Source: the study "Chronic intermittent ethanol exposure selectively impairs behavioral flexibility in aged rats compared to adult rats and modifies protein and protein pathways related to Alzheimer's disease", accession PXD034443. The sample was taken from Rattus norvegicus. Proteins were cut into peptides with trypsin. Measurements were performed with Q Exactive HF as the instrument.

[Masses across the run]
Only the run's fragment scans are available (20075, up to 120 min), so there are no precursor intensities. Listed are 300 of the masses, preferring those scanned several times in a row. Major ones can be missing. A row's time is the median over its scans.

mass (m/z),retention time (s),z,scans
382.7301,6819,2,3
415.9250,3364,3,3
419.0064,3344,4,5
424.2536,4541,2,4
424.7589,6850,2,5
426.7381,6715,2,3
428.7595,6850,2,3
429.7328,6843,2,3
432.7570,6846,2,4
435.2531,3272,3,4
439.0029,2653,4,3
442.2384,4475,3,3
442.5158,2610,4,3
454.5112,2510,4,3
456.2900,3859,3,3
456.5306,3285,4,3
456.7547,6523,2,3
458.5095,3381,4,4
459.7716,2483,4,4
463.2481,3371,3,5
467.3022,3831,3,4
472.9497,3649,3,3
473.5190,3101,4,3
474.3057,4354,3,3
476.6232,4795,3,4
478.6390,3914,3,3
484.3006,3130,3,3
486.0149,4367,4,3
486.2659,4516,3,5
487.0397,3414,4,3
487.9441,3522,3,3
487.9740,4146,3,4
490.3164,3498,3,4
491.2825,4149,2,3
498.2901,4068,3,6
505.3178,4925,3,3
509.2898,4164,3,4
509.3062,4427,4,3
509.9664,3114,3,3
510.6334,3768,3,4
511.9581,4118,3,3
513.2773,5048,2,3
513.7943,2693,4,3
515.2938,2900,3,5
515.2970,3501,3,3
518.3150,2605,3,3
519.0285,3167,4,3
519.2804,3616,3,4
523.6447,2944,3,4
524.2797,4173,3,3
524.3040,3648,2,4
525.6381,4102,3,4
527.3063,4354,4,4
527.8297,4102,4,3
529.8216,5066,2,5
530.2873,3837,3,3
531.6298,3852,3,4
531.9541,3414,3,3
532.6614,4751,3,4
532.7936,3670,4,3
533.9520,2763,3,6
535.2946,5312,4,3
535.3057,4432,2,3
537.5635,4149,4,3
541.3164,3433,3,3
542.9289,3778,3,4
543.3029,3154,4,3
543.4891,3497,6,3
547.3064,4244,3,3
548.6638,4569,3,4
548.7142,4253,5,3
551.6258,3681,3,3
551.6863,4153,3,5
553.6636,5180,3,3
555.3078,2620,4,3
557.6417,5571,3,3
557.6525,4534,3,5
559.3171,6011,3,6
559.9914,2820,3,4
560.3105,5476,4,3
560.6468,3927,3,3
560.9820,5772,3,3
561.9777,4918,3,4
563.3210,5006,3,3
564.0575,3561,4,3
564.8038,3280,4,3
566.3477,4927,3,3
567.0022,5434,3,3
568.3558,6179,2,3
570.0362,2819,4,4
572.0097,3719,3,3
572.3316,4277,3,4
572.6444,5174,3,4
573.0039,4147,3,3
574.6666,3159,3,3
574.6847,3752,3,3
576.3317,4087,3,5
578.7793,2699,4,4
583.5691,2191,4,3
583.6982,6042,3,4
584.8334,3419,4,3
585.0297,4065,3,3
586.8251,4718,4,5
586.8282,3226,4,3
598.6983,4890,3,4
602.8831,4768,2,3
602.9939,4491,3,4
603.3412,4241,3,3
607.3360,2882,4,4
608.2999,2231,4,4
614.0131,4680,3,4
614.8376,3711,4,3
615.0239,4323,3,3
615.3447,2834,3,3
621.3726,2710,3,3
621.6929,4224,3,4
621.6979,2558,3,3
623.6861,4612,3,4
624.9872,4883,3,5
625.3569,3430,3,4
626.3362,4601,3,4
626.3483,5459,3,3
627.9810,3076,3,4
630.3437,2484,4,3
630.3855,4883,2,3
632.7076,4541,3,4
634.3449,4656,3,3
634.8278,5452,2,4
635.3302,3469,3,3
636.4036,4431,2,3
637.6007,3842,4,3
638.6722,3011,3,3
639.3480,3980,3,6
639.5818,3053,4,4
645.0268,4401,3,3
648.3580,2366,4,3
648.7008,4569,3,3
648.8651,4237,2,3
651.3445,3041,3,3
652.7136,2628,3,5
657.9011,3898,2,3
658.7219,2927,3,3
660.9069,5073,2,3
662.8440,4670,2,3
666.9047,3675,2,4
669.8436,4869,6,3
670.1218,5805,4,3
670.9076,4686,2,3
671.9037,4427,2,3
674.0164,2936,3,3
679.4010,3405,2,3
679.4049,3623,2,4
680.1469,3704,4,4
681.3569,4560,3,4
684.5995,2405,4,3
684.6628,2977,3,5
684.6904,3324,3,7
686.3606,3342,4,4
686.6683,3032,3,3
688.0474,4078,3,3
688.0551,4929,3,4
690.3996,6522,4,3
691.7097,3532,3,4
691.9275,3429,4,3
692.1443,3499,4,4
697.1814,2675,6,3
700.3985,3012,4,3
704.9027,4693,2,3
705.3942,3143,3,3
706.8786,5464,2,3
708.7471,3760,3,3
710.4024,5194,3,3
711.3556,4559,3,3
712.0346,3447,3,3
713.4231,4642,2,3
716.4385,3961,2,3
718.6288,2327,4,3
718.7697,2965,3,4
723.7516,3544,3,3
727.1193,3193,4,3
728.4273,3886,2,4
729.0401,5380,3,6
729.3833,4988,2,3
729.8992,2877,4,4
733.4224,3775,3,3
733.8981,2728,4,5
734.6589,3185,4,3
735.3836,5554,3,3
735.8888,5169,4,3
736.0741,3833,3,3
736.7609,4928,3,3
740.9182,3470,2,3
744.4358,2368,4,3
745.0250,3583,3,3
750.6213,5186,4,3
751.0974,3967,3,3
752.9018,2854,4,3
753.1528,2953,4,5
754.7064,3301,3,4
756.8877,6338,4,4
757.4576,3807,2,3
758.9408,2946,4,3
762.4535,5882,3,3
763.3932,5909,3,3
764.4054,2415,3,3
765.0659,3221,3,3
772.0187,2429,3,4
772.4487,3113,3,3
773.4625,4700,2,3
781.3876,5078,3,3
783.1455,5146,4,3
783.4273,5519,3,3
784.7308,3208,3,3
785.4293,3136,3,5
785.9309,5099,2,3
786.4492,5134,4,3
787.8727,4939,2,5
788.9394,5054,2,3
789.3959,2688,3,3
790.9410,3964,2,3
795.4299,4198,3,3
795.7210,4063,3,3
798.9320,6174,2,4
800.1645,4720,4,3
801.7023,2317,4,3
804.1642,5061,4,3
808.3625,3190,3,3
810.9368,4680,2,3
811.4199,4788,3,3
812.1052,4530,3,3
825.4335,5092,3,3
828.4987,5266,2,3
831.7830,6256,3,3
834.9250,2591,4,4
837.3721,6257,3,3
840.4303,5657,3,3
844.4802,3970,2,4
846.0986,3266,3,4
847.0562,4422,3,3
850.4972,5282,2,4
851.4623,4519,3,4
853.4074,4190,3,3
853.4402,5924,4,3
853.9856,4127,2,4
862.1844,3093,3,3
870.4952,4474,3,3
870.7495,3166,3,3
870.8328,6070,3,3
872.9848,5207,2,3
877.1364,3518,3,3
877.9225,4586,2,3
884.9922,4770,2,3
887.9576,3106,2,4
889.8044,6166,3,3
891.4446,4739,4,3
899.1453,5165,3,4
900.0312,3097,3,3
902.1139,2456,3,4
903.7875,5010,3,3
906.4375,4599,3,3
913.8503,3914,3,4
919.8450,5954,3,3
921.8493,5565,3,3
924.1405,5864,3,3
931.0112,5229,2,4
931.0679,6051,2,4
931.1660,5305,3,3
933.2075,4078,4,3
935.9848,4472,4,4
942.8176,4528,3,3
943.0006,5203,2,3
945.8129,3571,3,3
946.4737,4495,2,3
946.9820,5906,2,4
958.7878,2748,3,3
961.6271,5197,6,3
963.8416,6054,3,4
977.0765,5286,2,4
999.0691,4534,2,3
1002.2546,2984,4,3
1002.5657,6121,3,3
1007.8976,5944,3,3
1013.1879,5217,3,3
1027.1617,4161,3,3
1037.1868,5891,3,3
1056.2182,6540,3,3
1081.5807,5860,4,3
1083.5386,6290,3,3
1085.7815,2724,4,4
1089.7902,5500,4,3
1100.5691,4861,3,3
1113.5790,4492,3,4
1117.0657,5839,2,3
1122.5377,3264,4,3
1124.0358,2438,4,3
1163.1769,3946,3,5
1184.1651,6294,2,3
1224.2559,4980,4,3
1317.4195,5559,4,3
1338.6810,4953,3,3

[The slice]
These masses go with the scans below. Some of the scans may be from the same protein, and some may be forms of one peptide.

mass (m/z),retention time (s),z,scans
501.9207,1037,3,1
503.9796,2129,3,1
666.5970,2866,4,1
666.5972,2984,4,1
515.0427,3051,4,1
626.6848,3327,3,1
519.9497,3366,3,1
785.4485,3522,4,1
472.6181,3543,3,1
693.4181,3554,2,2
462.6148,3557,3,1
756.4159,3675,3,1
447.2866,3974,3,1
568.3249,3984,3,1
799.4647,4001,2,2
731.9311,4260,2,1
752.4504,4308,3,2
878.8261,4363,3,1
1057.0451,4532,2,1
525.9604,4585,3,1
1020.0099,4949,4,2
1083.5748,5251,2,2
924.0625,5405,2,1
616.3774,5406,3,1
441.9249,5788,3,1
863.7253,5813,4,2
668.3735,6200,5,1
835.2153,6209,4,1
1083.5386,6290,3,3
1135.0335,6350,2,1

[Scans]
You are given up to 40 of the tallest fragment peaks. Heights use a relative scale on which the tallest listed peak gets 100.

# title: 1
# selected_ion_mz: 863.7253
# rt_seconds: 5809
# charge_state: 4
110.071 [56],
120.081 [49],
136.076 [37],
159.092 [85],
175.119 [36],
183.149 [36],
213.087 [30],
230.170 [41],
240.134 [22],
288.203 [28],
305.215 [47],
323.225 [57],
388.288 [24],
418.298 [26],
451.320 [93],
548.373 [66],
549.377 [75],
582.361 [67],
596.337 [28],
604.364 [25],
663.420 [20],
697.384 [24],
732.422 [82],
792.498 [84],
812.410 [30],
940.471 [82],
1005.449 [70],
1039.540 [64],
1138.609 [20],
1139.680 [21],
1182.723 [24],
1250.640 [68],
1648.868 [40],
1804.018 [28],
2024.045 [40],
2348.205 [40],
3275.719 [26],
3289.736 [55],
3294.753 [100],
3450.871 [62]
Rank 1: [TMTpro]-VLTLSERPLDFLDLERPPPTPQSEEIR
Reliability: 0.60
Source protein: Mitochondrial fission factor (Mff, Q4KM98), if the peptide is right
Annotation:
120.081 → immonium F
175.119 → y1
288.203 → y2
305.215 → intact tag
1182.723 → b8-H2O
1250.640 → y11
1648.868 → y14
1804.018 → b13
2024.045 → y17

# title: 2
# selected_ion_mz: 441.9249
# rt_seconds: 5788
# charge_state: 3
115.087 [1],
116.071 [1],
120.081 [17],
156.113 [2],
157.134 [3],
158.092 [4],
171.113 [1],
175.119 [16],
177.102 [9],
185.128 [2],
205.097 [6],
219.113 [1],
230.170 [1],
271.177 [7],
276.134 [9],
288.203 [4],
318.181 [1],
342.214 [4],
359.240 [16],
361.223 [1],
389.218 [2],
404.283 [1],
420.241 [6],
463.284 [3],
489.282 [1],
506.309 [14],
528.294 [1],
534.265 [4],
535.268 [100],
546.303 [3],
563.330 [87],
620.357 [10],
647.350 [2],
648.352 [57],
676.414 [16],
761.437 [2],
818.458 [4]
Rank 1: [TMTpro]-DDLLGFALR
Reliability: 0.99
Source protein: Phosphoserine aminotransferase (Psat1, A0A0G2KAC0)
Annotation:
120.081 → immonium F
157.134 → internal AL-CO
158.092 → y1-NH3
171.113 → internal LG
175.119 → y1
177.102 → internal GF-CO
185.128 → internal AL
205.097 → internal GF
219.113 → internal FA
271.177 → y2-NH3
276.134 → internal GFA
288.203 → y2
318.181 → internal LGF
342.214 → y3-NH3
359.240 → y3
389.218 → internal LGFA
420.241 → b1
489.282 → y4-NH3
506.309 → y4
535.268 → b2
546.303 → y5-NH3
563.330 → y5
620.357 → a3
648.352 → b3
676.414 → y6
761.437 → b4
818.458 → b5

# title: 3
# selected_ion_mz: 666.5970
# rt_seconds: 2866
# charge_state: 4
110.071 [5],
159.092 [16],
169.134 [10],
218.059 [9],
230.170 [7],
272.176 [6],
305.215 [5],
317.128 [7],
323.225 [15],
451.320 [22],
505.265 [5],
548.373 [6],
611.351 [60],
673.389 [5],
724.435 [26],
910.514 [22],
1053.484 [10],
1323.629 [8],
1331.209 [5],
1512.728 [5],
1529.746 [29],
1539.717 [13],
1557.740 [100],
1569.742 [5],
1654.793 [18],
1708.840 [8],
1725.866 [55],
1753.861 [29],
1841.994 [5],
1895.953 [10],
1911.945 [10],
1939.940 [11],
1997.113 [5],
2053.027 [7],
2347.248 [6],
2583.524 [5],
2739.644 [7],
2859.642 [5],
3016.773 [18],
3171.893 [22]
Rank 1: [TMTpro]-C[Carbamidomethyl]GVETSN[Deamidated]NRPHPVWLC[Carbamidomethyl]K[TMTpro]
Reliability: 0.85
Not ruled out: [TMTpro]-C[Carbamidomethyl]GVETSNN[Deamidated]RPHPVWLC[Carbamidomethyl]K[TMTpro], 0.05
Source protein: Rabphilin-3A (Rph3a, P47709)
Annotation (first sequence):
110.071 → immonium H
159.092 → immonium W
305.215 → intact tag
451.320 → y1
505.265 → internal NRPH
611.351 → y2
724.435 → y3
910.514 → y4
1053.484 → b7
1323.629 → b9
1529.746 → a11
1539.717 → b11-H2O
1557.740 → b11
1654.793 → b12
1725.866 → a13
1753.861 → b13
1911.945 → a14
1939.940 → b14
2053.027 → b15

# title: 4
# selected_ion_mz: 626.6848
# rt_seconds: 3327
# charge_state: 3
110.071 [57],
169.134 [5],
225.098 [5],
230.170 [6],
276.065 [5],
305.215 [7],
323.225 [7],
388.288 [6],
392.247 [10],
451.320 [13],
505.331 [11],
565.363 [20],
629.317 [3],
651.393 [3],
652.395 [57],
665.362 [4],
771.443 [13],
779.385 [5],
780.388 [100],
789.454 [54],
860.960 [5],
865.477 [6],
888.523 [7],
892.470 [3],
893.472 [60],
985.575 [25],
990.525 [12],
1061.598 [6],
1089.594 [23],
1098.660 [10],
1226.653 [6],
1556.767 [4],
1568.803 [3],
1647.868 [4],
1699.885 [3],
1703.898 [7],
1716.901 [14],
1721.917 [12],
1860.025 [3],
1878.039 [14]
Rank 1: [TMTpro]-SIC[Carbamidomethyl]DLPVHSNK[TMTpro]
Reliability: 0.99
Source protein: Matrin-3 (Matr3, P43244)
Annotation:
110.071 → immonium H
225.098 → internal HS
276.065 → internal C[Carbamidomethyl]D
305.215 → intact tag
392.247 → b1
451.320 → y1
505.331 → b2
565.363 → y2
652.395 → y3
665.362 → b3
771.443 → y4-H2O
780.388 → b4
789.454 → y4
865.477 → a5
888.523 → y5
893.472 → b5
985.575 → y6
990.525 → b6
1061.598 → a7
1089.594 → b7
1098.660 → y7
1226.653 → b8
1878.039 → precursor

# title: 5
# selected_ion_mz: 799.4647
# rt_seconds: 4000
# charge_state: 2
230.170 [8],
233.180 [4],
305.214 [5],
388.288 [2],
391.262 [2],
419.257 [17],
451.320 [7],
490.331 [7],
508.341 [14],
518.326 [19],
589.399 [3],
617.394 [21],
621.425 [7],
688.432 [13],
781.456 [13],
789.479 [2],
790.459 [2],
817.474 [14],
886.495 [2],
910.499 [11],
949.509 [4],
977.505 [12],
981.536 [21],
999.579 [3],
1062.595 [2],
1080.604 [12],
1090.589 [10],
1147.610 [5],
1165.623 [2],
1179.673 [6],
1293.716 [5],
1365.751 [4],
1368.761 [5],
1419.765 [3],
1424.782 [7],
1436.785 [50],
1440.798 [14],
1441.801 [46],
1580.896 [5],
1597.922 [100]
Rank 1: [TMTpro]-NVVAEC[Carbamidomethyl]LGK[TMTpro]
Reliability: 0.99
Source protein: Cullin-associated NEDD8-dissociated protein 1 (Cand1, P97536)
Annotation:
305.214 → intact tag
391.262 → a1
419.257 → b1
451.320 → y1
490.331 → a2
508.341 → y2
518.326 → b2
589.399 → a3
617.394 → b3
621.425 → y3
688.432 → b4
781.456 → y4
789.479 → a5
790.459 → precursor-H2O++
817.474 → b5
910.499 → y5
949.509 → a6
977.505 → b6
981.536 → y6
1062.595 → y7-H2O
1080.604 → y7
1090.589 → b7
1147.610 → b8
1179.673 → y8
1597.922 → precursor

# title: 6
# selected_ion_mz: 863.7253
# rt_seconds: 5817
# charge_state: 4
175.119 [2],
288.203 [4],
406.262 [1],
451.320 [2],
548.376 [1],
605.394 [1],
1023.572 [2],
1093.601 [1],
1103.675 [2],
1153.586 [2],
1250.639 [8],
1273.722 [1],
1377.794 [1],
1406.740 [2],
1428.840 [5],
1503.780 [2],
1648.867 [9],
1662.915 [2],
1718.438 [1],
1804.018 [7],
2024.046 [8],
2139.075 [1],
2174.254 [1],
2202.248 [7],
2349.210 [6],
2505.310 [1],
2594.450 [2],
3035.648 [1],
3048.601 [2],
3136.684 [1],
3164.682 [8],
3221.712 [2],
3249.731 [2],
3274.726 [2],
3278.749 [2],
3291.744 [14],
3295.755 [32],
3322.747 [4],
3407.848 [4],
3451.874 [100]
Rank 1: [TMTpro]-VLTLSERPLDFLDLERPPPTPQSEEIR
Reliability: 0.99
Source protein: Mitochondrial fission factor (Mff, Q4KM98)
Annotation:
175.119 → y1
288.203 → y2
1023.572 → b15++
1103.675 → b7
1153.586 → y10
1250.639 → y11
1406.740 → y12
1428.840 → b10
1648.867 → y14
1804.018 → b13
2024.046 → y17
2139.075 → y18
2174.254 → a16
2202.248 → b16
2349.210 → y20
2505.310 → y21
2594.450 → b20
3035.648 → b24
3048.601 → y26
3136.684 → a25
3164.682 → b25
3451.874 → precursor

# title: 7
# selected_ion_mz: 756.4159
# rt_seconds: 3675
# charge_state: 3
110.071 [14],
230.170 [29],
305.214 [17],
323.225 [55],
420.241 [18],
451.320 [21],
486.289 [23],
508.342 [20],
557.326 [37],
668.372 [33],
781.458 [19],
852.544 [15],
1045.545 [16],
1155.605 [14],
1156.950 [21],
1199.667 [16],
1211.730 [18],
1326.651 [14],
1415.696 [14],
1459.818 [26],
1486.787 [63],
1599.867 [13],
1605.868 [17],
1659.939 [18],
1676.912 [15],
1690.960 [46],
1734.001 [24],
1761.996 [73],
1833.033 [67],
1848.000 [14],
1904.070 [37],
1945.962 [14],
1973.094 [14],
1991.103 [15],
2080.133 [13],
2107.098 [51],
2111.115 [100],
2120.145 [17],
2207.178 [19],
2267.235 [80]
Rank 1: [TMTpro]-DK[TMTpro]PYVC[Carbamidomethyl]DIC[Carbamidomethyl]GK[TMTpro]
Reliability: 0.99
Source protein: Double PHD fingers 3 (Dpf3, A0A8I6AL27)
Annotation:
305.214 → intact tag
420.241 → b1
451.320 → y1
508.342 → y2
668.372 → y3
781.458 → y4
852.544 → b2
1211.730 → b5
1415.696 → y9
1486.787 → b7
1599.867 → b8
1848.000 → y10
2267.235 → precursor

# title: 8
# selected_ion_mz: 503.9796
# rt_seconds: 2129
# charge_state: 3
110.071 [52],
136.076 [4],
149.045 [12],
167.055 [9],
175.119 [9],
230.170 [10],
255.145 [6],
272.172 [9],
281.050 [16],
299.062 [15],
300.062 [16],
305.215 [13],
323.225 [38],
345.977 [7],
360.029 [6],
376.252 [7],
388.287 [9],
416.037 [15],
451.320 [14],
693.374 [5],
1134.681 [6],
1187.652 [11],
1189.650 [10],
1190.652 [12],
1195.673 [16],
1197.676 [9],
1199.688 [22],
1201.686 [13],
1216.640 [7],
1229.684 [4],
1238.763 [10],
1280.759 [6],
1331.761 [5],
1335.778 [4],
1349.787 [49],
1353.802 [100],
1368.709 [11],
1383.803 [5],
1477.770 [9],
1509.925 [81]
Rank 1: [TMTpro]-AESTIK[TMTpro]PR
Reliability: 0.90
Source protein: MICOS complex subunit Mic25 (Chchd6, D4A7N1)
Annotation:
175.119 → y1
255.145 → y2-NH3
272.172 → y2
305.215 → intact tag
376.252 → b1
693.374 → b4
1134.681 → y7
1238.763 → b6
1509.925 → precursor

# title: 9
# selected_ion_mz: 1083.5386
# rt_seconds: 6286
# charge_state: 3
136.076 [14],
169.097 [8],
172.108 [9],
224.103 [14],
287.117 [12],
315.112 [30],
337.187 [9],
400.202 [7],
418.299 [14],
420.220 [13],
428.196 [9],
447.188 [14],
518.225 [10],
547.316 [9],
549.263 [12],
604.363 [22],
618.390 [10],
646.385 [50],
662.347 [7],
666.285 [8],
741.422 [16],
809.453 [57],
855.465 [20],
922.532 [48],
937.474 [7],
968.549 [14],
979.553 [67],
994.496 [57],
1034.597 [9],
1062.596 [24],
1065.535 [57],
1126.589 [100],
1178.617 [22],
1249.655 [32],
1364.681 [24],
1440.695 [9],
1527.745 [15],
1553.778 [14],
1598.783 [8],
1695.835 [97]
Rank 1: [TMTpro]-GQGVYLGM[Oxidation]PGC[Carbamidomethyl]LPAYDALAGQFIEASSR
Reliability: 0.99
Source protein: Endoplasmic reticulum resident protein 29 (Erp29, P52555)
Annotation:
136.076 → immonium Y
169.097 → internal PA
315.112 → internal PGC[Carbamidomethyl]
420.220 → y4
428.196 → internal PGC[Carbamidomethyl]L
447.188 → internal PAYD
518.225 → internal PAYDA
547.316 → b3
549.263 → y5
618.390 → a4
646.385 → b4
662.347 → y6
809.453 → b5
922.532 → b6
937.474 → y8
979.553 → b7
994.496 → y9
1062.596 → b8-CH4SO
1065.535 → y10
1126.589 → b8
1178.617 → y11
1249.655 → y12
1364.681 → y13
1440.695 → b11
1527.745 → y14
1553.778 → b12
1598.783 → y15
1695.835 → y16

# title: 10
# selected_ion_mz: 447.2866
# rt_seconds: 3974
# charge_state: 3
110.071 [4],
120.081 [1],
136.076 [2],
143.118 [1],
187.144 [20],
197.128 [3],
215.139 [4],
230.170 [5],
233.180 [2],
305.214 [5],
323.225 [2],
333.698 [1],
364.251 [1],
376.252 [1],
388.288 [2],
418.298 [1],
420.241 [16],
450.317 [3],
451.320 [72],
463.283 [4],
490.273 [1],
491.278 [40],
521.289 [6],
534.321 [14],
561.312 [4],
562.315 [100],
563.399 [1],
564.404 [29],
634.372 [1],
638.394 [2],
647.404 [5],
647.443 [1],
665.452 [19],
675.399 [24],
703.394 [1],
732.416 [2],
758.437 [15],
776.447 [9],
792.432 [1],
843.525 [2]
Rank 1: [TMTpro]-DAAITLK[TMTpro]
Reliability: 0.99
Source protein: Rho GTPase activating protein 1 (Arhgap1, A0A0G2JYR5)
Annotation:
187.144 → internal IT-CO
197.128 → internal IT-H2O
215.139 → internal IT
305.214 → intact tag
420.241 → b1
451.320 → y1
463.283 → a2
491.278 → b2
534.321 → a3
562.315 → b3
564.404 → y2
647.404 → a4
647.443 → y3-H2O
665.452 → y3
675.399 → b4
758.437 → b5-H2O
776.447 → b5

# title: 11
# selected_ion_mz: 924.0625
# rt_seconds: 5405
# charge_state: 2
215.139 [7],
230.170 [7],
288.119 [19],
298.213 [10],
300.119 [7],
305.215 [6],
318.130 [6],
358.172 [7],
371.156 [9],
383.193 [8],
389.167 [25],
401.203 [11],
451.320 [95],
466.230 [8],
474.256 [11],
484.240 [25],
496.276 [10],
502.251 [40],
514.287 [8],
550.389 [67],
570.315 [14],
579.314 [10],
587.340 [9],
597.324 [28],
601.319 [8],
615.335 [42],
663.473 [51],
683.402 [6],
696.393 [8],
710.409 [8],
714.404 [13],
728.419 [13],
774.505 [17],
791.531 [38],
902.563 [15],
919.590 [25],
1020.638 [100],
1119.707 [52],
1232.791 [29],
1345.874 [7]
Rank 1: ITSEALLVTQQLVK[TMTpro]
Reliability: 0.99
Source protein: Cullin-associated NEDD8-dissociated protein 1 (Cand1, P97536)
Annotation:
215.139 → b2
288.119 → internal SEA
298.213 → internal ALL
300.119 → internal TSE-H2O
305.215 → intact tag
318.130 → internal TSE
358.172 → internal TQQ
389.167 → internal TSEA
401.203 → internal SEAL
451.320 → y1
474.256 → a5
484.240 → b5-H2O
502.251 → b5
550.389 → y2
587.340 → a6
597.324 → b6-H2O
615.335 → b6
663.473 → y3
710.409 → b7-H2O
728.419 → b7
774.505 → y4-NH3
791.531 → y4
902.563 → y5-NH3
919.590 → y5
1020.638 → y6
1119.707 → y7
1232.791 → y8
1345.874 → y9

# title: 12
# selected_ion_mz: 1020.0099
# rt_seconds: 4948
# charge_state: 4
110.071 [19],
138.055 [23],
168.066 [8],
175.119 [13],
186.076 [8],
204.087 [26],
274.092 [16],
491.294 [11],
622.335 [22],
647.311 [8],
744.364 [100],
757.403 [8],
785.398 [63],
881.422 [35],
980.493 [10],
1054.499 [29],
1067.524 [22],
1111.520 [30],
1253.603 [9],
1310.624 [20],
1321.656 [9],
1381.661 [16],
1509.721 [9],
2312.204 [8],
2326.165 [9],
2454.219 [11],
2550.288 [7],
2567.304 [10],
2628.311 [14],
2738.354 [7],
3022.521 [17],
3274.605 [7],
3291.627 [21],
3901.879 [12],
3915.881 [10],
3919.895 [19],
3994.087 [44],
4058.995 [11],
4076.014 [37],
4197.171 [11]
Rank 1: [TMTpro]-WMYPGDGPLQSNDK[TMTpro]EQLQAGWSVHPGAQTDR
Reliability: 0.99
Source protein: Rabphilin-3A (Rph3a, P47709)
Annotation:
110.071 → immonium H
175.119 → y1
491.294 → b1
622.335 → b2
647.311 → y6
744.364 → y7
757.403 → a3
785.398 → b3
881.422 → y8
980.493 → y9
1054.499 → b6
1067.524 → y10
1111.520 → b7
1253.603 → y11
1310.624 → y12
1321.656 → b9
1381.661 → y13
1509.721 → y14
2312.204 → y18
2550.288 → b17-H2O
2628.311 → y21
2738.354 → y22-H2O
3274.605 → y28-H2O

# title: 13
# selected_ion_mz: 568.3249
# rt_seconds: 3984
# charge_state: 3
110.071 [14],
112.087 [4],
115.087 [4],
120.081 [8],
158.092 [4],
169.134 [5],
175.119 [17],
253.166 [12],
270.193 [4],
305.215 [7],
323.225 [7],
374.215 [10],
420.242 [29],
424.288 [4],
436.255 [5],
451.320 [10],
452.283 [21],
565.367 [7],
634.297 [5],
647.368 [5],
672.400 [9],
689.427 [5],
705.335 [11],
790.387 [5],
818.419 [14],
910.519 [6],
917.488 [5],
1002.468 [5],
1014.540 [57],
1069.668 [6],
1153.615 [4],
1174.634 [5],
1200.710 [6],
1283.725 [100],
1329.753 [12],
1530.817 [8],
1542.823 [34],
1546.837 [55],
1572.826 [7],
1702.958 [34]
Rank 1: [TMTpro]-DLRPVLAMEAQR
Reliability: 0.99
Source protein: Integrin subunit alpha D (Itgam, A0A0G2K4L8)
Annotation:
112.087 → immonium R-NH3
158.092 → y1-NH3
175.119 → y1
270.193 → internal LR
305.215 → intact tag
374.215 → y3
420.242 → b1
634.297 → y5
672.400 → b3-NH3
689.427 → b3
705.335 → y6
818.419 → y7
917.488 → y8
1014.540 → y9
1069.668 → b7
1153.615 → y10-NH3
1200.710 → b8
1283.725 → y11
1329.753 → b9
1702.958 → precursor

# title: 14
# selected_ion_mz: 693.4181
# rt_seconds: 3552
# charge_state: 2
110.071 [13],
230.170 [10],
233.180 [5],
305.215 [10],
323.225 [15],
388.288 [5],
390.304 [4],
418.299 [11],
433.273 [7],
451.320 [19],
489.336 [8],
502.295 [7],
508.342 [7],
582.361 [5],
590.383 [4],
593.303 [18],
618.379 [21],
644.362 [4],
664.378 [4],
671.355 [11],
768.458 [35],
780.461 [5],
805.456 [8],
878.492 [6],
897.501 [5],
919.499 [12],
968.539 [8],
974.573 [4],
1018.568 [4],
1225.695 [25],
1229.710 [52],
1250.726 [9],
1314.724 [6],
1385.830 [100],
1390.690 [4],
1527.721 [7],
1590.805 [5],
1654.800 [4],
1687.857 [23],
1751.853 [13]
Rank 1: [TMTpro]-LAEPYGK[TMTpro]
Reliability: 0.99
Source protein: Matrin-3 (Matr3, P43244)
Annotation:
305.215 → intact tag
390.304 → a1
418.299 → b1
451.320 → y1
489.336 → b2
508.342 → y2
590.383 → a3
618.379 → b3
768.458 → y4
878.492 → b5
897.501 → y5
968.539 → y6
1385.830 → precursor

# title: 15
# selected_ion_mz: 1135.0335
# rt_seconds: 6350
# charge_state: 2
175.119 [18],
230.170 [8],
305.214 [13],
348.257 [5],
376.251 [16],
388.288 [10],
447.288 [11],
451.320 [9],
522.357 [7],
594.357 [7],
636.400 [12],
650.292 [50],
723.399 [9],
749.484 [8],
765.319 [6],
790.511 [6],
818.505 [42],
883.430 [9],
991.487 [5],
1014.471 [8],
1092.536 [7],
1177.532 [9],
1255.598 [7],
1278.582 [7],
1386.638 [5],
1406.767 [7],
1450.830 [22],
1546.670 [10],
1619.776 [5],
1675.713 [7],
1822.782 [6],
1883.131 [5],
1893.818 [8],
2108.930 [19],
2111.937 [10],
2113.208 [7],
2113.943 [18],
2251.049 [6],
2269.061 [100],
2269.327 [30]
Rank 1: [TMTpro]-AAFEC[Carbamidomethyl]MYTLLDSC[Carbamidomethyl]LDR
Reliability: 0.99
Source protein: Cullin-associated NEDD8-dissociated protein 1 (Cand1, P97536)
Annotation:
175.119 → y1
305.214 → intact tag
348.257 → a1
376.251 → b1
447.288 → b2
594.357 → b3
650.292 → y5
723.399 → b4
765.319 → y6
883.430 → b5
991.487 → y8
1014.471 → b6
1092.536 → y9
1177.532 → b7
1255.598 → y10
1278.582 → b8
1386.638 → y11
1546.670 → y12
1619.776 → b11
1675.713 → y13
1822.782 → y14
1893.818 → y15
2269.061 → precursor

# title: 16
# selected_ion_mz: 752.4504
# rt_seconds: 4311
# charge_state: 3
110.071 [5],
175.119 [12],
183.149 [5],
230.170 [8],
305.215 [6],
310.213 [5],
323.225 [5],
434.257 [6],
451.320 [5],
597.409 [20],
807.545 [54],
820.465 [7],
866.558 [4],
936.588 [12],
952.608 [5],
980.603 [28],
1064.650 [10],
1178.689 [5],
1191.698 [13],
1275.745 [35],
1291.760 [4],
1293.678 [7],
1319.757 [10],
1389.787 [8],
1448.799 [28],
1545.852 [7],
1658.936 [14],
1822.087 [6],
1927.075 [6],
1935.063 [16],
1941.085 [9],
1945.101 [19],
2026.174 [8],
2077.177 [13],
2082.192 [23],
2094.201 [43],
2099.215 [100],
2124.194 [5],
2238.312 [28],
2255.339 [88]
Rank 1: [TMTpro]-EK[TMTpro]NPNQEPIPIVLR
Reliability: 0.99
Source protein: Rho GTPase activating protein 1 (Arhgap1, A0A0G2JYR5)
Annotation:
175.119 → y1
305.215 → intact tag
310.213 → internal PIV
434.257 → b1
597.409 → y5
807.545 → y7
866.558 → b2
936.588 → y8
952.608 → a3
980.603 → b3
1064.650 → y9
1178.689 → y10
1191.698 → b5
1275.745 → y11
1291.760 → a6
1319.757 → b6
1389.787 → y12
1448.799 → b7
1545.852 → b8
1658.936 → b9
1822.087 → y13
2255.339 → precursor

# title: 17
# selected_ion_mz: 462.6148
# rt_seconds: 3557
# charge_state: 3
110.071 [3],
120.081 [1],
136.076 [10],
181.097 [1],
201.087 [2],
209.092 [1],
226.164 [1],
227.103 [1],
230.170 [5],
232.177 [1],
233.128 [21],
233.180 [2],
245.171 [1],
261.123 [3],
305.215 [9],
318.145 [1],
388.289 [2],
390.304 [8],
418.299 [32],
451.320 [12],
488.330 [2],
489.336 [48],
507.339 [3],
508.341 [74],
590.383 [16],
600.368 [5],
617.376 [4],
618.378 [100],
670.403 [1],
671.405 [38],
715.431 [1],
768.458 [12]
Same neutral mass as scan 14, in a different charge state and at about the same time. The peaks in common include scan 14's b1, b2, b3, y1, y2 and y4.
Rank 1: [TMTpro]-LAEPYGK[TMTpro]
Reliability: 0.99
Source protein: Matrin-3 (Matr3, P43244)
Annotation:
136.076 → immonium Y
201.087 → internal AE
209.092 → internal EP-H2O
226.164 → y1++
227.103 → internal EP
233.128 → internal PY-CO
261.123 → internal PY
305.215 → intact tag
318.145 → internal PYG
390.304 → a1
418.299 → b1
451.320 → y1
489.336 → b2
508.341 → y2
590.383 → a3
600.368 → b3-H2O
618.378 → b3
671.405 → y3
715.431 → b4
768.458 → y4

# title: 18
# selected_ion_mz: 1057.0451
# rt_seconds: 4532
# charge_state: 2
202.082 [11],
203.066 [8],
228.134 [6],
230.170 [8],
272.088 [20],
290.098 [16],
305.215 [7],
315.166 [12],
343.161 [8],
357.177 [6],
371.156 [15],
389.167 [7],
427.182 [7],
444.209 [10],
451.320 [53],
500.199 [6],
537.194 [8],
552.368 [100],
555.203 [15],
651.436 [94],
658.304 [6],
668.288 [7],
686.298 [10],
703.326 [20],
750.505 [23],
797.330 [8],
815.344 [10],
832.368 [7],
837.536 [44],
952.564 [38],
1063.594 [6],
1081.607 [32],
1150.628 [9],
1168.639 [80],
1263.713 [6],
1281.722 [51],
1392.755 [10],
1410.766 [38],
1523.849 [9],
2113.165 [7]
Rank 1: SDSVSNLELSEDSVVTK[TMTpro]
Reliability: 0.99
Source protein: Endoplasmic reticulum junction formation protein lunapark (Lnpk, A6HMC2)
Annotation:
202.082 → internal SN
203.066 → b2
228.134 → internal NL
272.088 → b3-H2O
290.098 → b3
305.215 → intact tag
315.166 → internal SNL
357.177 → internal NLE
371.156 → b4-H2O
389.167 → b4
444.209 → internal SNLE
451.320 → y1
552.368 → y2
651.436 → y3
686.298 → b7-NH3
703.326 → b7
750.505 → y4
815.344 → b8-NH3
832.368 → b8
837.536 → y5
952.564 → y6
1063.594 → y7-H2O
1081.607 → y7
1150.628 → y8-H2O
1168.639 → y8
1263.713 → y9-H2O
1281.722 → y9
1392.755 → y10-H2O
1410.766 → y10
1523.849 → y11

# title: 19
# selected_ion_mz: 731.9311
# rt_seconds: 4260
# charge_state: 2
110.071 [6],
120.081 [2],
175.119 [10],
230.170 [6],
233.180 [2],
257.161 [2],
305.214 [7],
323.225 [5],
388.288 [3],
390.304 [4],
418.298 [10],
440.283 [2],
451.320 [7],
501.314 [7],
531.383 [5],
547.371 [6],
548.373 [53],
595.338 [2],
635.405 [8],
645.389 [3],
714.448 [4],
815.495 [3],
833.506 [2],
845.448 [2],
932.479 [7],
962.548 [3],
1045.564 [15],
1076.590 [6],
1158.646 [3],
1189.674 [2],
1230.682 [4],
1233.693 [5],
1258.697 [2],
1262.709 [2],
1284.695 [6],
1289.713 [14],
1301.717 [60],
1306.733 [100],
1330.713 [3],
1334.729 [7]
Rank 1: [TMTpro]-IISNTENLVR
Reliability: 0.99
Source protein: Phosphoserine aminotransferase (Psat1, A0A0G2KAC0)
Annotation:
175.119 → y1
257.161 → y2-NH3
305.214 → intact tag
390.304 → a1
418.298 → b1
501.314 → y4
531.383 → b2
714.448 → b4-H2O
815.495 → b5-H2O
833.506 → b5
845.448 → y7
932.479 → y8
962.548 → b6
1045.564 → y9
1076.590 → b7
1189.674 → b8

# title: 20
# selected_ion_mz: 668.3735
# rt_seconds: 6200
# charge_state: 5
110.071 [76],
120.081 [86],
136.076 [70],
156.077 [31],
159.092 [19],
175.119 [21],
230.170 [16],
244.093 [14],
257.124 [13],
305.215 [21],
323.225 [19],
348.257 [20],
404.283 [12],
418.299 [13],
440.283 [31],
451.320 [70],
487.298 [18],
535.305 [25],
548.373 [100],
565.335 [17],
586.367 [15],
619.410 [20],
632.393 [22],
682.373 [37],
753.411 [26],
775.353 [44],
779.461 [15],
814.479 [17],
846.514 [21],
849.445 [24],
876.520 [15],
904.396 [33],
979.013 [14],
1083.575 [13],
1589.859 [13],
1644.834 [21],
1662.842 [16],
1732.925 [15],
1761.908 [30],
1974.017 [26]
Rank 1: [TMTpro]-ETFAATASQLHSNVVNYVQQILAPK[TMTpro]
Reliability: 0.90
Source protein: a variant or close relative of Aminopeptidase B (Rnpep, O09175)
Annotation:
110.071 → immonium H
120.081 → immonium F
136.076 → immonium Y
257.124 → internal QQ
305.215 → intact tag
451.320 → y1
535.305 → b2
548.373 → y2
619.410 → y3
682.373 → b3
753.411 → b4
979.013 → b16-H2O++
1644.834 → b13-H2O
1662.842 → b13
1761.908 → b14

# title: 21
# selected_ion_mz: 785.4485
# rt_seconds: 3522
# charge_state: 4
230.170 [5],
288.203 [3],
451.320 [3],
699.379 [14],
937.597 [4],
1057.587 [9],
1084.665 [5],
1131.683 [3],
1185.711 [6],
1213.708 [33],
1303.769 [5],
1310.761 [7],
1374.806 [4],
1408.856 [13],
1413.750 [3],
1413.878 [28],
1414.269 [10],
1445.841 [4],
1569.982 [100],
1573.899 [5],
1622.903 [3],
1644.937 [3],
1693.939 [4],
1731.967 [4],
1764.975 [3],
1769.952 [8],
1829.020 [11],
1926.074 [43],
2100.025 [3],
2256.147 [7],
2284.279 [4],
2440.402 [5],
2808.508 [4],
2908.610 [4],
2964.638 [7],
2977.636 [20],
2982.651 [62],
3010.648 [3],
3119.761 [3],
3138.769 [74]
Rank 1: [TMTpro]-AK[TMTpro]EFEPPSAGAAATAK[TMTpro]PGQEIR
Reliability: 0.99
Source protein: Endoplasmic reticulum junction formation protein lunapark (Lnpk, A6HMC2)
Annotation:
288.203 → y2
699.379 → y6
937.597 → b3
1084.665 → b4
1131.683 → y7
1185.711 → a5
1213.708 → b5
1303.769 → y9
1310.761 → b6
1374.806 → y10
1445.841 → y11
1573.899 → y13
1622.903 → b10
1644.937 → y14
1693.939 → b11
1731.967 → y15
1764.975 → b12
1829.020 → y16
1926.074 → y17
2440.402 → b16
2964.638 → b21
3138.769 → precursor

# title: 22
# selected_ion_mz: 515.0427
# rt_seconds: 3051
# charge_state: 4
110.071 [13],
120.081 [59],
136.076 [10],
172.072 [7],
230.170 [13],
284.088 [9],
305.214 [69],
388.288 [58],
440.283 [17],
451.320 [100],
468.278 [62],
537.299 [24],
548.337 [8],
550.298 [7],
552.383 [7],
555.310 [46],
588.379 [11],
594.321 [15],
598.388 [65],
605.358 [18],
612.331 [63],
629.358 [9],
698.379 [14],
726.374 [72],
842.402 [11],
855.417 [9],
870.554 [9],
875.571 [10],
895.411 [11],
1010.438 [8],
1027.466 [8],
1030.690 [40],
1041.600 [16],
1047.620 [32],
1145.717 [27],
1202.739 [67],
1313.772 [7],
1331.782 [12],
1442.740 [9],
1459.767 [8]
Rank 1: [TMTpro]-YSGNEGDK[TMTpro]FK[TMTpro]
Reliability: 0.99
Source protein: Protein S100-A4 (S100a4, P05942)
Annotation:
120.081 → immonium F
136.076 → immonium Y
172.072 → internal GN
305.214 → intact tag
440.283 → a1
451.320 → y1
468.278 → b1
537.299 → b2-H2O
548.337 → internal DK[TMTpro]
555.310 → b2
594.321 → b3-H2O
598.388 → y2
605.358 → internal GDK[TMTpro]
612.331 → b3
698.379 → a4
726.374 → b4
855.417 → b5
895.411 → b6-NH3
1010.438 → b7-NH3
1027.466 → b7
1030.690 → y3
1145.717 → y4
1202.739 → y5
1313.772 → y6-H2O
1331.782 → y6
1442.740 → b8-NH3
1459.767 → b8

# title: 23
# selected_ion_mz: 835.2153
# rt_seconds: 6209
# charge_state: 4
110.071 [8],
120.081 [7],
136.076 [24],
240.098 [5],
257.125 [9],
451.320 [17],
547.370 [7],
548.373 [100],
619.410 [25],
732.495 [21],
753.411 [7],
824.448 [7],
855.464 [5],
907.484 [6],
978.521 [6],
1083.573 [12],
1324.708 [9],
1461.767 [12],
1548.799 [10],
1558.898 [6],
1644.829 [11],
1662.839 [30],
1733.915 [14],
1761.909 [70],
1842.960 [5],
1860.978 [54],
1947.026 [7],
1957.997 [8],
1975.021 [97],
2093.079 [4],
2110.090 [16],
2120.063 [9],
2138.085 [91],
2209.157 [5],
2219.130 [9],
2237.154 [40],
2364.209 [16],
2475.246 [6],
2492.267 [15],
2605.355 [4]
The same neutral mass as scan 20, at another charge and at about the same time. The peaks in common include that scan's b4, b13, b14, y1, y2 and y3.
Rank 1: [TMTpro]-ETFAATASQLHSNVVNYVQQILAPK[TMTpro]
Reliability: 0.99
Source protein: a variant or close relative of Aminopeptidase B (Rnpep, O09175)
Annotation:
110.071 → immonium H
120.081 → immonium F
136.076 → immonium Y
257.125 → internal QQ
451.320 → y1
548.373 → y2
619.410 → y3
732.495 → y4
753.411 → b4
824.448 → b5
907.484 → b6-H2O
978.521 → b7-H2O
1083.573 → b8
1324.708 → b10
1461.767 → b11
1548.799 → b12
1644.829 → b13-H2O
1662.839 → b13
1733.915 → a14
1761.909 → b14
1842.960 → b15-H2O
1860.978 → b15
1947.026 → a16
1957.997 → b16-NH3
1975.021 → b16
2110.090 → a17
2120.063 → b17-H2O
2138.085 → b17
2209.157 → a18
2219.130 → b18-H2O
2237.154 → b18
2475.246 → b20-H2O

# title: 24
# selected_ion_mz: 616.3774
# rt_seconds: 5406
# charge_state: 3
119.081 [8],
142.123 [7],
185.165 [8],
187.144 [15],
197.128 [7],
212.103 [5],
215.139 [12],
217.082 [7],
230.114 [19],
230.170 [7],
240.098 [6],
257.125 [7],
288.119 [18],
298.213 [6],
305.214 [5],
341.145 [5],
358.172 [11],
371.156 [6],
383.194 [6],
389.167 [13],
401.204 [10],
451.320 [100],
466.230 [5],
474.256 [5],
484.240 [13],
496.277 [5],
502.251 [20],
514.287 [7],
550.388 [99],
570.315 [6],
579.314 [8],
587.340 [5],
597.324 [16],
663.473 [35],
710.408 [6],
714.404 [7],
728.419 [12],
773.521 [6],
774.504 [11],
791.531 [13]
The same neutral mass as scan 11, at another charge and at about the same time. The peaks in common include scan 11's b2, b5, b7, y1, y2, y3 and y4.
Rank 1: ITSEALLVTQQLVK[TMTpro]
Reliability: 0.99
Source protein: Cullin-associated NEDD8-dissociated protein 1 (Cand1, P97536)
Annotation:
187.144 → a2
197.128 → b2-H2O
212.103 → internal TQ-H2O
215.139 → b2
217.082 → internal SE
230.114 → internal TQ
257.125 → internal QQ
288.119 → internal SEA
298.213 → internal ALL
305.214 → intact tag
358.172 → internal TQQ
389.167 → internal TSEA
401.204 → internal SEAL
451.320 → y1
474.256 → a5
484.240 → b5-H2O
502.251 → b5
550.388 → y2
597.324 → b6-H2O
663.473 → y3
710.408 → b7-H2O
728.419 → b7
773.521 → y4-H2O
774.504 → y4-NH3
791.531 → y4

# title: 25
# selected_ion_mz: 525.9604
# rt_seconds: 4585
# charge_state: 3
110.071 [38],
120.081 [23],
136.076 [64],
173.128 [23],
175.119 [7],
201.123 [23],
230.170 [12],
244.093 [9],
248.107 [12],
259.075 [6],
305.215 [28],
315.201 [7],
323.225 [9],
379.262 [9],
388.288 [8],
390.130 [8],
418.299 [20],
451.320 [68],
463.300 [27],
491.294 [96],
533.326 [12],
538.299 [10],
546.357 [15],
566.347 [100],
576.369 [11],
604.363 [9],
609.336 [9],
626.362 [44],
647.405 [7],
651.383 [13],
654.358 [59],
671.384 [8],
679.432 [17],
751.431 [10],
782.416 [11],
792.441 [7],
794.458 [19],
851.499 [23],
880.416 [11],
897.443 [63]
Rank 1: [TMTpro]-WYQDLDK[TMTpro]
Reliability: 0.99
Source protein: Pcyox1l protein (Pcyox1l, B5DEI0)
Annotation:
136.076 → immonium Y
244.093 → internal QD
305.215 → intact tag
451.320 → y1
463.300 → a1
491.294 → b1
566.347 → y2
626.362 → a2
654.358 → b2
679.432 → y3
782.416 → b3
794.458 → y4
880.416 → b4-NH3
897.443 → b4

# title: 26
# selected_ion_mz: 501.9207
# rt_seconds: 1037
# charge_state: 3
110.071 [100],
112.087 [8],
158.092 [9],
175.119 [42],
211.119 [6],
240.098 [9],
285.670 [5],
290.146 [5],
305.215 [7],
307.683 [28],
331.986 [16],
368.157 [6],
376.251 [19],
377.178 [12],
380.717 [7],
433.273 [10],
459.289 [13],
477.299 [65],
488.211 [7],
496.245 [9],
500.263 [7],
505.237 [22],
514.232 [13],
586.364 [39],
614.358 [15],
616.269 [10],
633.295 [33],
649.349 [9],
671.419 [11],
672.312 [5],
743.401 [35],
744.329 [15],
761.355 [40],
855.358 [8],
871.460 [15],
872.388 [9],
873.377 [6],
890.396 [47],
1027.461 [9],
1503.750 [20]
Rank 1: [TMTpro]-ATHEQQQSDR
Reliability: 0.99
Source protein: MICOS complex subunit Mic25 (Chchd6, D4A7N1)
Annotation:
110.071 → immonium H
112.087 → immonium R-NH3
158.092 → y1-NH3
175.119 → y1
290.146 → y2
305.215 → intact tag
307.683 → b3++
368.157 → internal THE
376.251 → b1
377.178 → y3
459.289 → b2-H2O
477.299 → b2
488.211 → y4-NH3
496.245 → precursor-NH3+++
500.263 → b6++
505.237 → y4
514.232 → y8++
586.364 → a3
614.358 → b3
616.269 → y5-NH3
633.295 → y5
743.401 → b4
744.329 → y6-NH3
761.355 → y6
871.460 → b5
872.388 → y7-H2O
873.377 → y7-NH3
890.396 → y7
1027.461 → y8
1503.750 → precursor

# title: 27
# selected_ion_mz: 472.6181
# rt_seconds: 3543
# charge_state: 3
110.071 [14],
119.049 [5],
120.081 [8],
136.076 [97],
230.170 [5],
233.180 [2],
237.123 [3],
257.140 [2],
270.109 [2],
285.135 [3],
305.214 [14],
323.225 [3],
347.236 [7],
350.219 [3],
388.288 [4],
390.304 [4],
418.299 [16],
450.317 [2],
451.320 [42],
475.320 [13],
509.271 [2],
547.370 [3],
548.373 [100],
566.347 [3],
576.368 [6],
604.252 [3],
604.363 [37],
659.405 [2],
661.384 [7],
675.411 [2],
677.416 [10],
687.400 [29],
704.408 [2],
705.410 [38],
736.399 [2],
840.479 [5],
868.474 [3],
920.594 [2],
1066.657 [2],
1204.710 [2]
Rank 1: [TMTpro]-LGETYPK[TMTpro]
Reliability: 0.99
Source protein: Aminopeptidase B (Rnpep, O09175)
Annotation:
136.076 → immonium Y
305.214 → intact tag
390.304 → a1
418.299 → b1
451.320 → y1
475.320 → b2
548.373 → y2
576.368 → a3
604.363 → b3
677.416 → a4
687.400 → b4-H2O
705.410 → b4
840.479 → a5
868.474 → b5

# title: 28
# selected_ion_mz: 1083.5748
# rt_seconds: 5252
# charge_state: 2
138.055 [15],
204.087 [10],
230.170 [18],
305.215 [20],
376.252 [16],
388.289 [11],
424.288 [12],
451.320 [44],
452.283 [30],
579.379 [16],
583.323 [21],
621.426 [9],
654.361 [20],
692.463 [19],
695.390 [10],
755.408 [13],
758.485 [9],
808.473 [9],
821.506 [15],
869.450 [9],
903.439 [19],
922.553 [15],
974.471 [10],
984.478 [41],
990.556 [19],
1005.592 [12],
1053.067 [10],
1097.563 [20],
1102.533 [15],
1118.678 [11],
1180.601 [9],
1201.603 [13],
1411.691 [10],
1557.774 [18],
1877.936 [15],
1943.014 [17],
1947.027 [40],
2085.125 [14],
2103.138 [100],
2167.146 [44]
Rank 1: [TMTpro]-FMATNDLM[Oxidation]TELQK[TMTpro]
Reliability: 0.99
Source protein: Cullin-associated NEDD8-dissociated protein 1 (Cand1, P97536)
Annotation:
305.215 → intact tag
424.288 → a1
451.320 → y1
452.283 → b1
579.379 → y2
583.323 → b2
654.361 → b3
692.463 → y3
755.408 → b4
821.506 → y4
869.450 → b5
922.553 → y5
984.478 → b6
1005.592 → y6-CH4SO
1097.563 → b7
1118.678 → y7-CH4SO
1180.601 → b8-CH4SO

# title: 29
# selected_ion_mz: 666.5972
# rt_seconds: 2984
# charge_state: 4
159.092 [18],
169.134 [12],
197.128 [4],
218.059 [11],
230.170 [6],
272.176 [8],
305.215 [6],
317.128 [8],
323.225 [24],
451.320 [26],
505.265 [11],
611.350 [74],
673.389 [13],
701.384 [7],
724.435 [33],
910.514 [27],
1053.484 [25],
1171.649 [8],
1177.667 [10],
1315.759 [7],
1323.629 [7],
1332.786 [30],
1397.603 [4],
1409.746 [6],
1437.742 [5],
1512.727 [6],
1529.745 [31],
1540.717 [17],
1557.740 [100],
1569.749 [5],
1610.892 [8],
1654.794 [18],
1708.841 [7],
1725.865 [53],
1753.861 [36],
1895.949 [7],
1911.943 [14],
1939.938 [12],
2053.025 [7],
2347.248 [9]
The same precursor as scan 3, but 2 min later. Recurring here: that scan's b12, b13, b14, b15, y1, y2, y3 and y4.
Rank 1: [TMTpro]-C[Carbamidomethyl]GVETSN[Deamidated]NRPHPVWLC[Carbamidomethyl]K[TMTpro]
Reliability: 0.95
Source protein: Rabphilin-3A (Rph3a, P47709)
Annotation:
159.092 → immonium W
169.134 → internal PV-CO
197.128 → internal PV
305.215 → intact tag
451.320 → y1
505.265 → internal NRPH
611.350 → y2
724.435 → y3
910.514 → y4
1053.484 → b7
1323.629 → b9
1529.745 → a11
1540.717 → b11-NH3
1557.740 → b11
1610.892 → y10
1654.794 → b12
1725.865 → a13
1753.861 → b13
1911.943 → a14
1939.938 → b14
2053.025 → b15

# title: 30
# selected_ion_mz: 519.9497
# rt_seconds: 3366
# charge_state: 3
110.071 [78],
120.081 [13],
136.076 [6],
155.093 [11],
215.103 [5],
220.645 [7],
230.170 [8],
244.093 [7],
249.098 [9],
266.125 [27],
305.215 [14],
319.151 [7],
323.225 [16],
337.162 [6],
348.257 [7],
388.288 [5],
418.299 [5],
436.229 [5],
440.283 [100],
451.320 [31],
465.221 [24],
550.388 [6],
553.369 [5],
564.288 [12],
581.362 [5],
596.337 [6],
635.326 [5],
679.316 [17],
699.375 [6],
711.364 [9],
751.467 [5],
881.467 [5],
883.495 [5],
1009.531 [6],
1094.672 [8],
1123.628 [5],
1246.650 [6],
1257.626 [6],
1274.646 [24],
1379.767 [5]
Rank 1: no confident match

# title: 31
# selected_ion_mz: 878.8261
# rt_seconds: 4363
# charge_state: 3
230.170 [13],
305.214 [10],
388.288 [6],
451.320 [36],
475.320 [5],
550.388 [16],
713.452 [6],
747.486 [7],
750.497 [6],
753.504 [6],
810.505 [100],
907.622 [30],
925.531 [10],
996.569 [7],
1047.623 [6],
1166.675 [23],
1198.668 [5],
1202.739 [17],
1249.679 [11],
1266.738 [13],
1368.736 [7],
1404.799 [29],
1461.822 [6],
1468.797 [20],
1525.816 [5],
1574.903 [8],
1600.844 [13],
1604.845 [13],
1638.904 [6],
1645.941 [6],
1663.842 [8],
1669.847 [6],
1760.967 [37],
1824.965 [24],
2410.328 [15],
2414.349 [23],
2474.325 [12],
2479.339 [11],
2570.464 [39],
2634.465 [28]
Rank 1: [TMTpro]-GLK[TMTpro]PM[Oxidation]DSN[Deamidated]GLADPYVK[TMTpro]
Reliability: 0.90
Not ruled out: [TMTpro]-GLK[TMTpro]P[Oxidation]MDSN[Deamidated]GLADPYVK[TMTpro], 0.10
Source protein: Rabphilin-3A (Rph3a, P47709)
Annotation (first sequence):
305.214 → intact tag
451.320 → y1
475.320 → b2
550.388 → y2
713.452 → y3
810.505 → y4
907.622 → b3
925.531 → y5
996.569 → y6
1166.675 → y8
1202.739 → b6-CH4SO
1266.738 → b6
1368.736 → y10
1404.799 → b8-CH4SO
1461.822 → b9-CH4SO
1468.797 → b8
1525.816 → b9
1574.903 → b10-CH4SO
1638.904 → b10
1645.941 → b11-CH4SO
1663.842 → y13-CH4SO
1760.967 → b12-CH4SO
1824.965 → b12
2634.465 → precursor

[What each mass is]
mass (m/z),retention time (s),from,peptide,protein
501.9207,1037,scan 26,[TMTpro]-ATHEQQQSDR,Chchd6
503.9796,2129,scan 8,[TMTpro]-AESTIK[TMTpro]PR,Chchd6
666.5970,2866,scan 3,[TMTpro]-C[Carbamidomethyl]GVETSN[Deamidated]NRPHPVWLC[Carbamidomethyl]K[TMTpro] (site uncertain),Rph3a
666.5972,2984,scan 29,[TMTpro]-C[Carbamidomethyl]GVETSN[Deamidated]NRPHPVWLC[Carbamidomethyl]K[TMTpro],Rph3a
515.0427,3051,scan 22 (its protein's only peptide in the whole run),[TMTpro]-YSGNEGDK[TMTpro]FK[TMTpro],S100a4 (rests on one peptide)
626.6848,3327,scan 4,[TMTpro]-SIC[Carbamidomethyl]DLPVHSNK[TMTpro],Matr3
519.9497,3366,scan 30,no label,-
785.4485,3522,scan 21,[TMTpro]-AK[TMTpro]EFEPPSAGAAATAK[TMTpro]PGQEIR,Lnpk
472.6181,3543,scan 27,[TMTpro]-LGETYPK[TMTpro],Rnpep
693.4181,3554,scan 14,[TMTpro]-LAEPYGK[TMTpro],Matr3
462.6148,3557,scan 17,[TMTpro]-LAEPYGK[TMTpro],Matr3
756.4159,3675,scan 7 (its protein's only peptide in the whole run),[TMTpro]-DK[TMTpro]PYVC[Carbamidomethyl]DIC[Carbamidomethyl]GK[TMTpro],Dpf3 (rests on one peptide)
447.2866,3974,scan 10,[TMTpro]-DAAITLK[TMTpro],Arhgap1
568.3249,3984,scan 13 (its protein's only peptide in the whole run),[TMTpro]-DLRPVLAMEAQR,Itgam (rests on one peptide)
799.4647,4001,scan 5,[TMTpro]-NVVAEC[Carbamidomethyl]LGK[TMTpro],Cand1
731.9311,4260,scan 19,[TMTpro]-IISNTENLVR,Psat1
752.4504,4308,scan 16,[TMTpro]-EK[TMTpro]NPNQEPIPIVLR,Arhgap1
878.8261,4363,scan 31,[TMTpro]-GLK[TMTpro]PM[Oxidation]DSN[Deamidated]GLADPYVK[TMTpro] (site uncertain),Rph3a
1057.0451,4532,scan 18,SDSVSNLELSEDSVVTK[TMTpro],Lnpk
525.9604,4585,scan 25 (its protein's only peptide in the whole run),[TMTpro]-WYQDLDK[TMTpro],Pcyox1l (rests on one peptide)
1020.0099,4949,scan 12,[TMTpro]-WMYPGDGPLQSNDK[TMTpro]EQLQAGWSVHPGAQTDR,Rph3a
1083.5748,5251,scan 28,[TMTpro]-FMATNDLM[Oxidation]TELQK[TMTpro],Cand1
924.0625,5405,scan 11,ITSEALLVTQQLVK[TMTpro],Cand1
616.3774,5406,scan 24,ITSEALLVTQQLVK[TMTpro],Cand1
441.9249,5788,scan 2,[TMTpro]-DDLLGFALR,Psat1
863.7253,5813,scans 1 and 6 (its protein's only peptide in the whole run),[TMTpro]-VLTLSERPLDFLDLERPPPTPQSEEIR,Mff (rests on one peptide)
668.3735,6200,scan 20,[TMTpro]-ETFAATASQLHSNVVNYVQQILAPK[TMTpro],a variant or close relative of Rnpep
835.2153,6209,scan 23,[TMTpro]-ETFAATASQLHSNVVNYVQQILAPK[TMTpro],a variant or close relative of Rnpep
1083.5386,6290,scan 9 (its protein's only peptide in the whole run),[TMTpro]-GQGVYLGM[Oxidation]PGC[Carbamidomethyl]LPAYDALAGQFIEASSR,Erp29 (rests on one peptide)
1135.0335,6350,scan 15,[TMTpro]-AAFEC[Carbamidomethyl]MYTLLDSC[Carbamidomethyl]LDR,Cand1

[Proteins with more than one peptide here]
- Scans 2 and 19: 2 peptides of Phosphoserine aminotransferase (Psat1, A0A0G2KAC0). These scans cover residues 52-61 and 214-222 of its 370 residues.
- Scans 3, 12, 29 and 31: 3 peptides of Rabphilin-3A (Rph3a, P47709). These scans cover residues 9-39, 122-138 and 408-423 of its 684 residues.
- Scans 4, 14 and 17: 2 peptides of Matrin-3 (Matr3, P43244). These scans cover residues 294-304 and 516-522 of its 845 residues.
- Scans 5, 11, 15, 24 and 28: 4 peptides of Cullin-associated NEDD8-dissociated protein 1 (Cand1, P97536). These scans cover residues 24-36, 535-548, 949-957 and 1084-1099 of its 1230 residues.
- Scans 8 and 26: 2 peptides of MICOS complex subunit Mic25 (Chchd6, D4A7N1). These scans cover residues 153-162 and 210-217 of its 261 residues.
- Scans 10 and 16: 2 peptides of Rho GTPase activating protein 1 (Arhgap1, A0A0G2JYR5). These scans cover residues 347-360 and 501-507 of its 535 residues.
- Scans 18 and 21: 2 peptides of Endoplasmic reticulum junction formation protein lunapark (Lnpk, A6HMC2). These scans cover residues 146-167 and 409-425 of its 425 residues.
- Scans 20, 23 and 27: 2 peptides of Aminopeptidase B (Rnpep, O09175) or of its close relatives.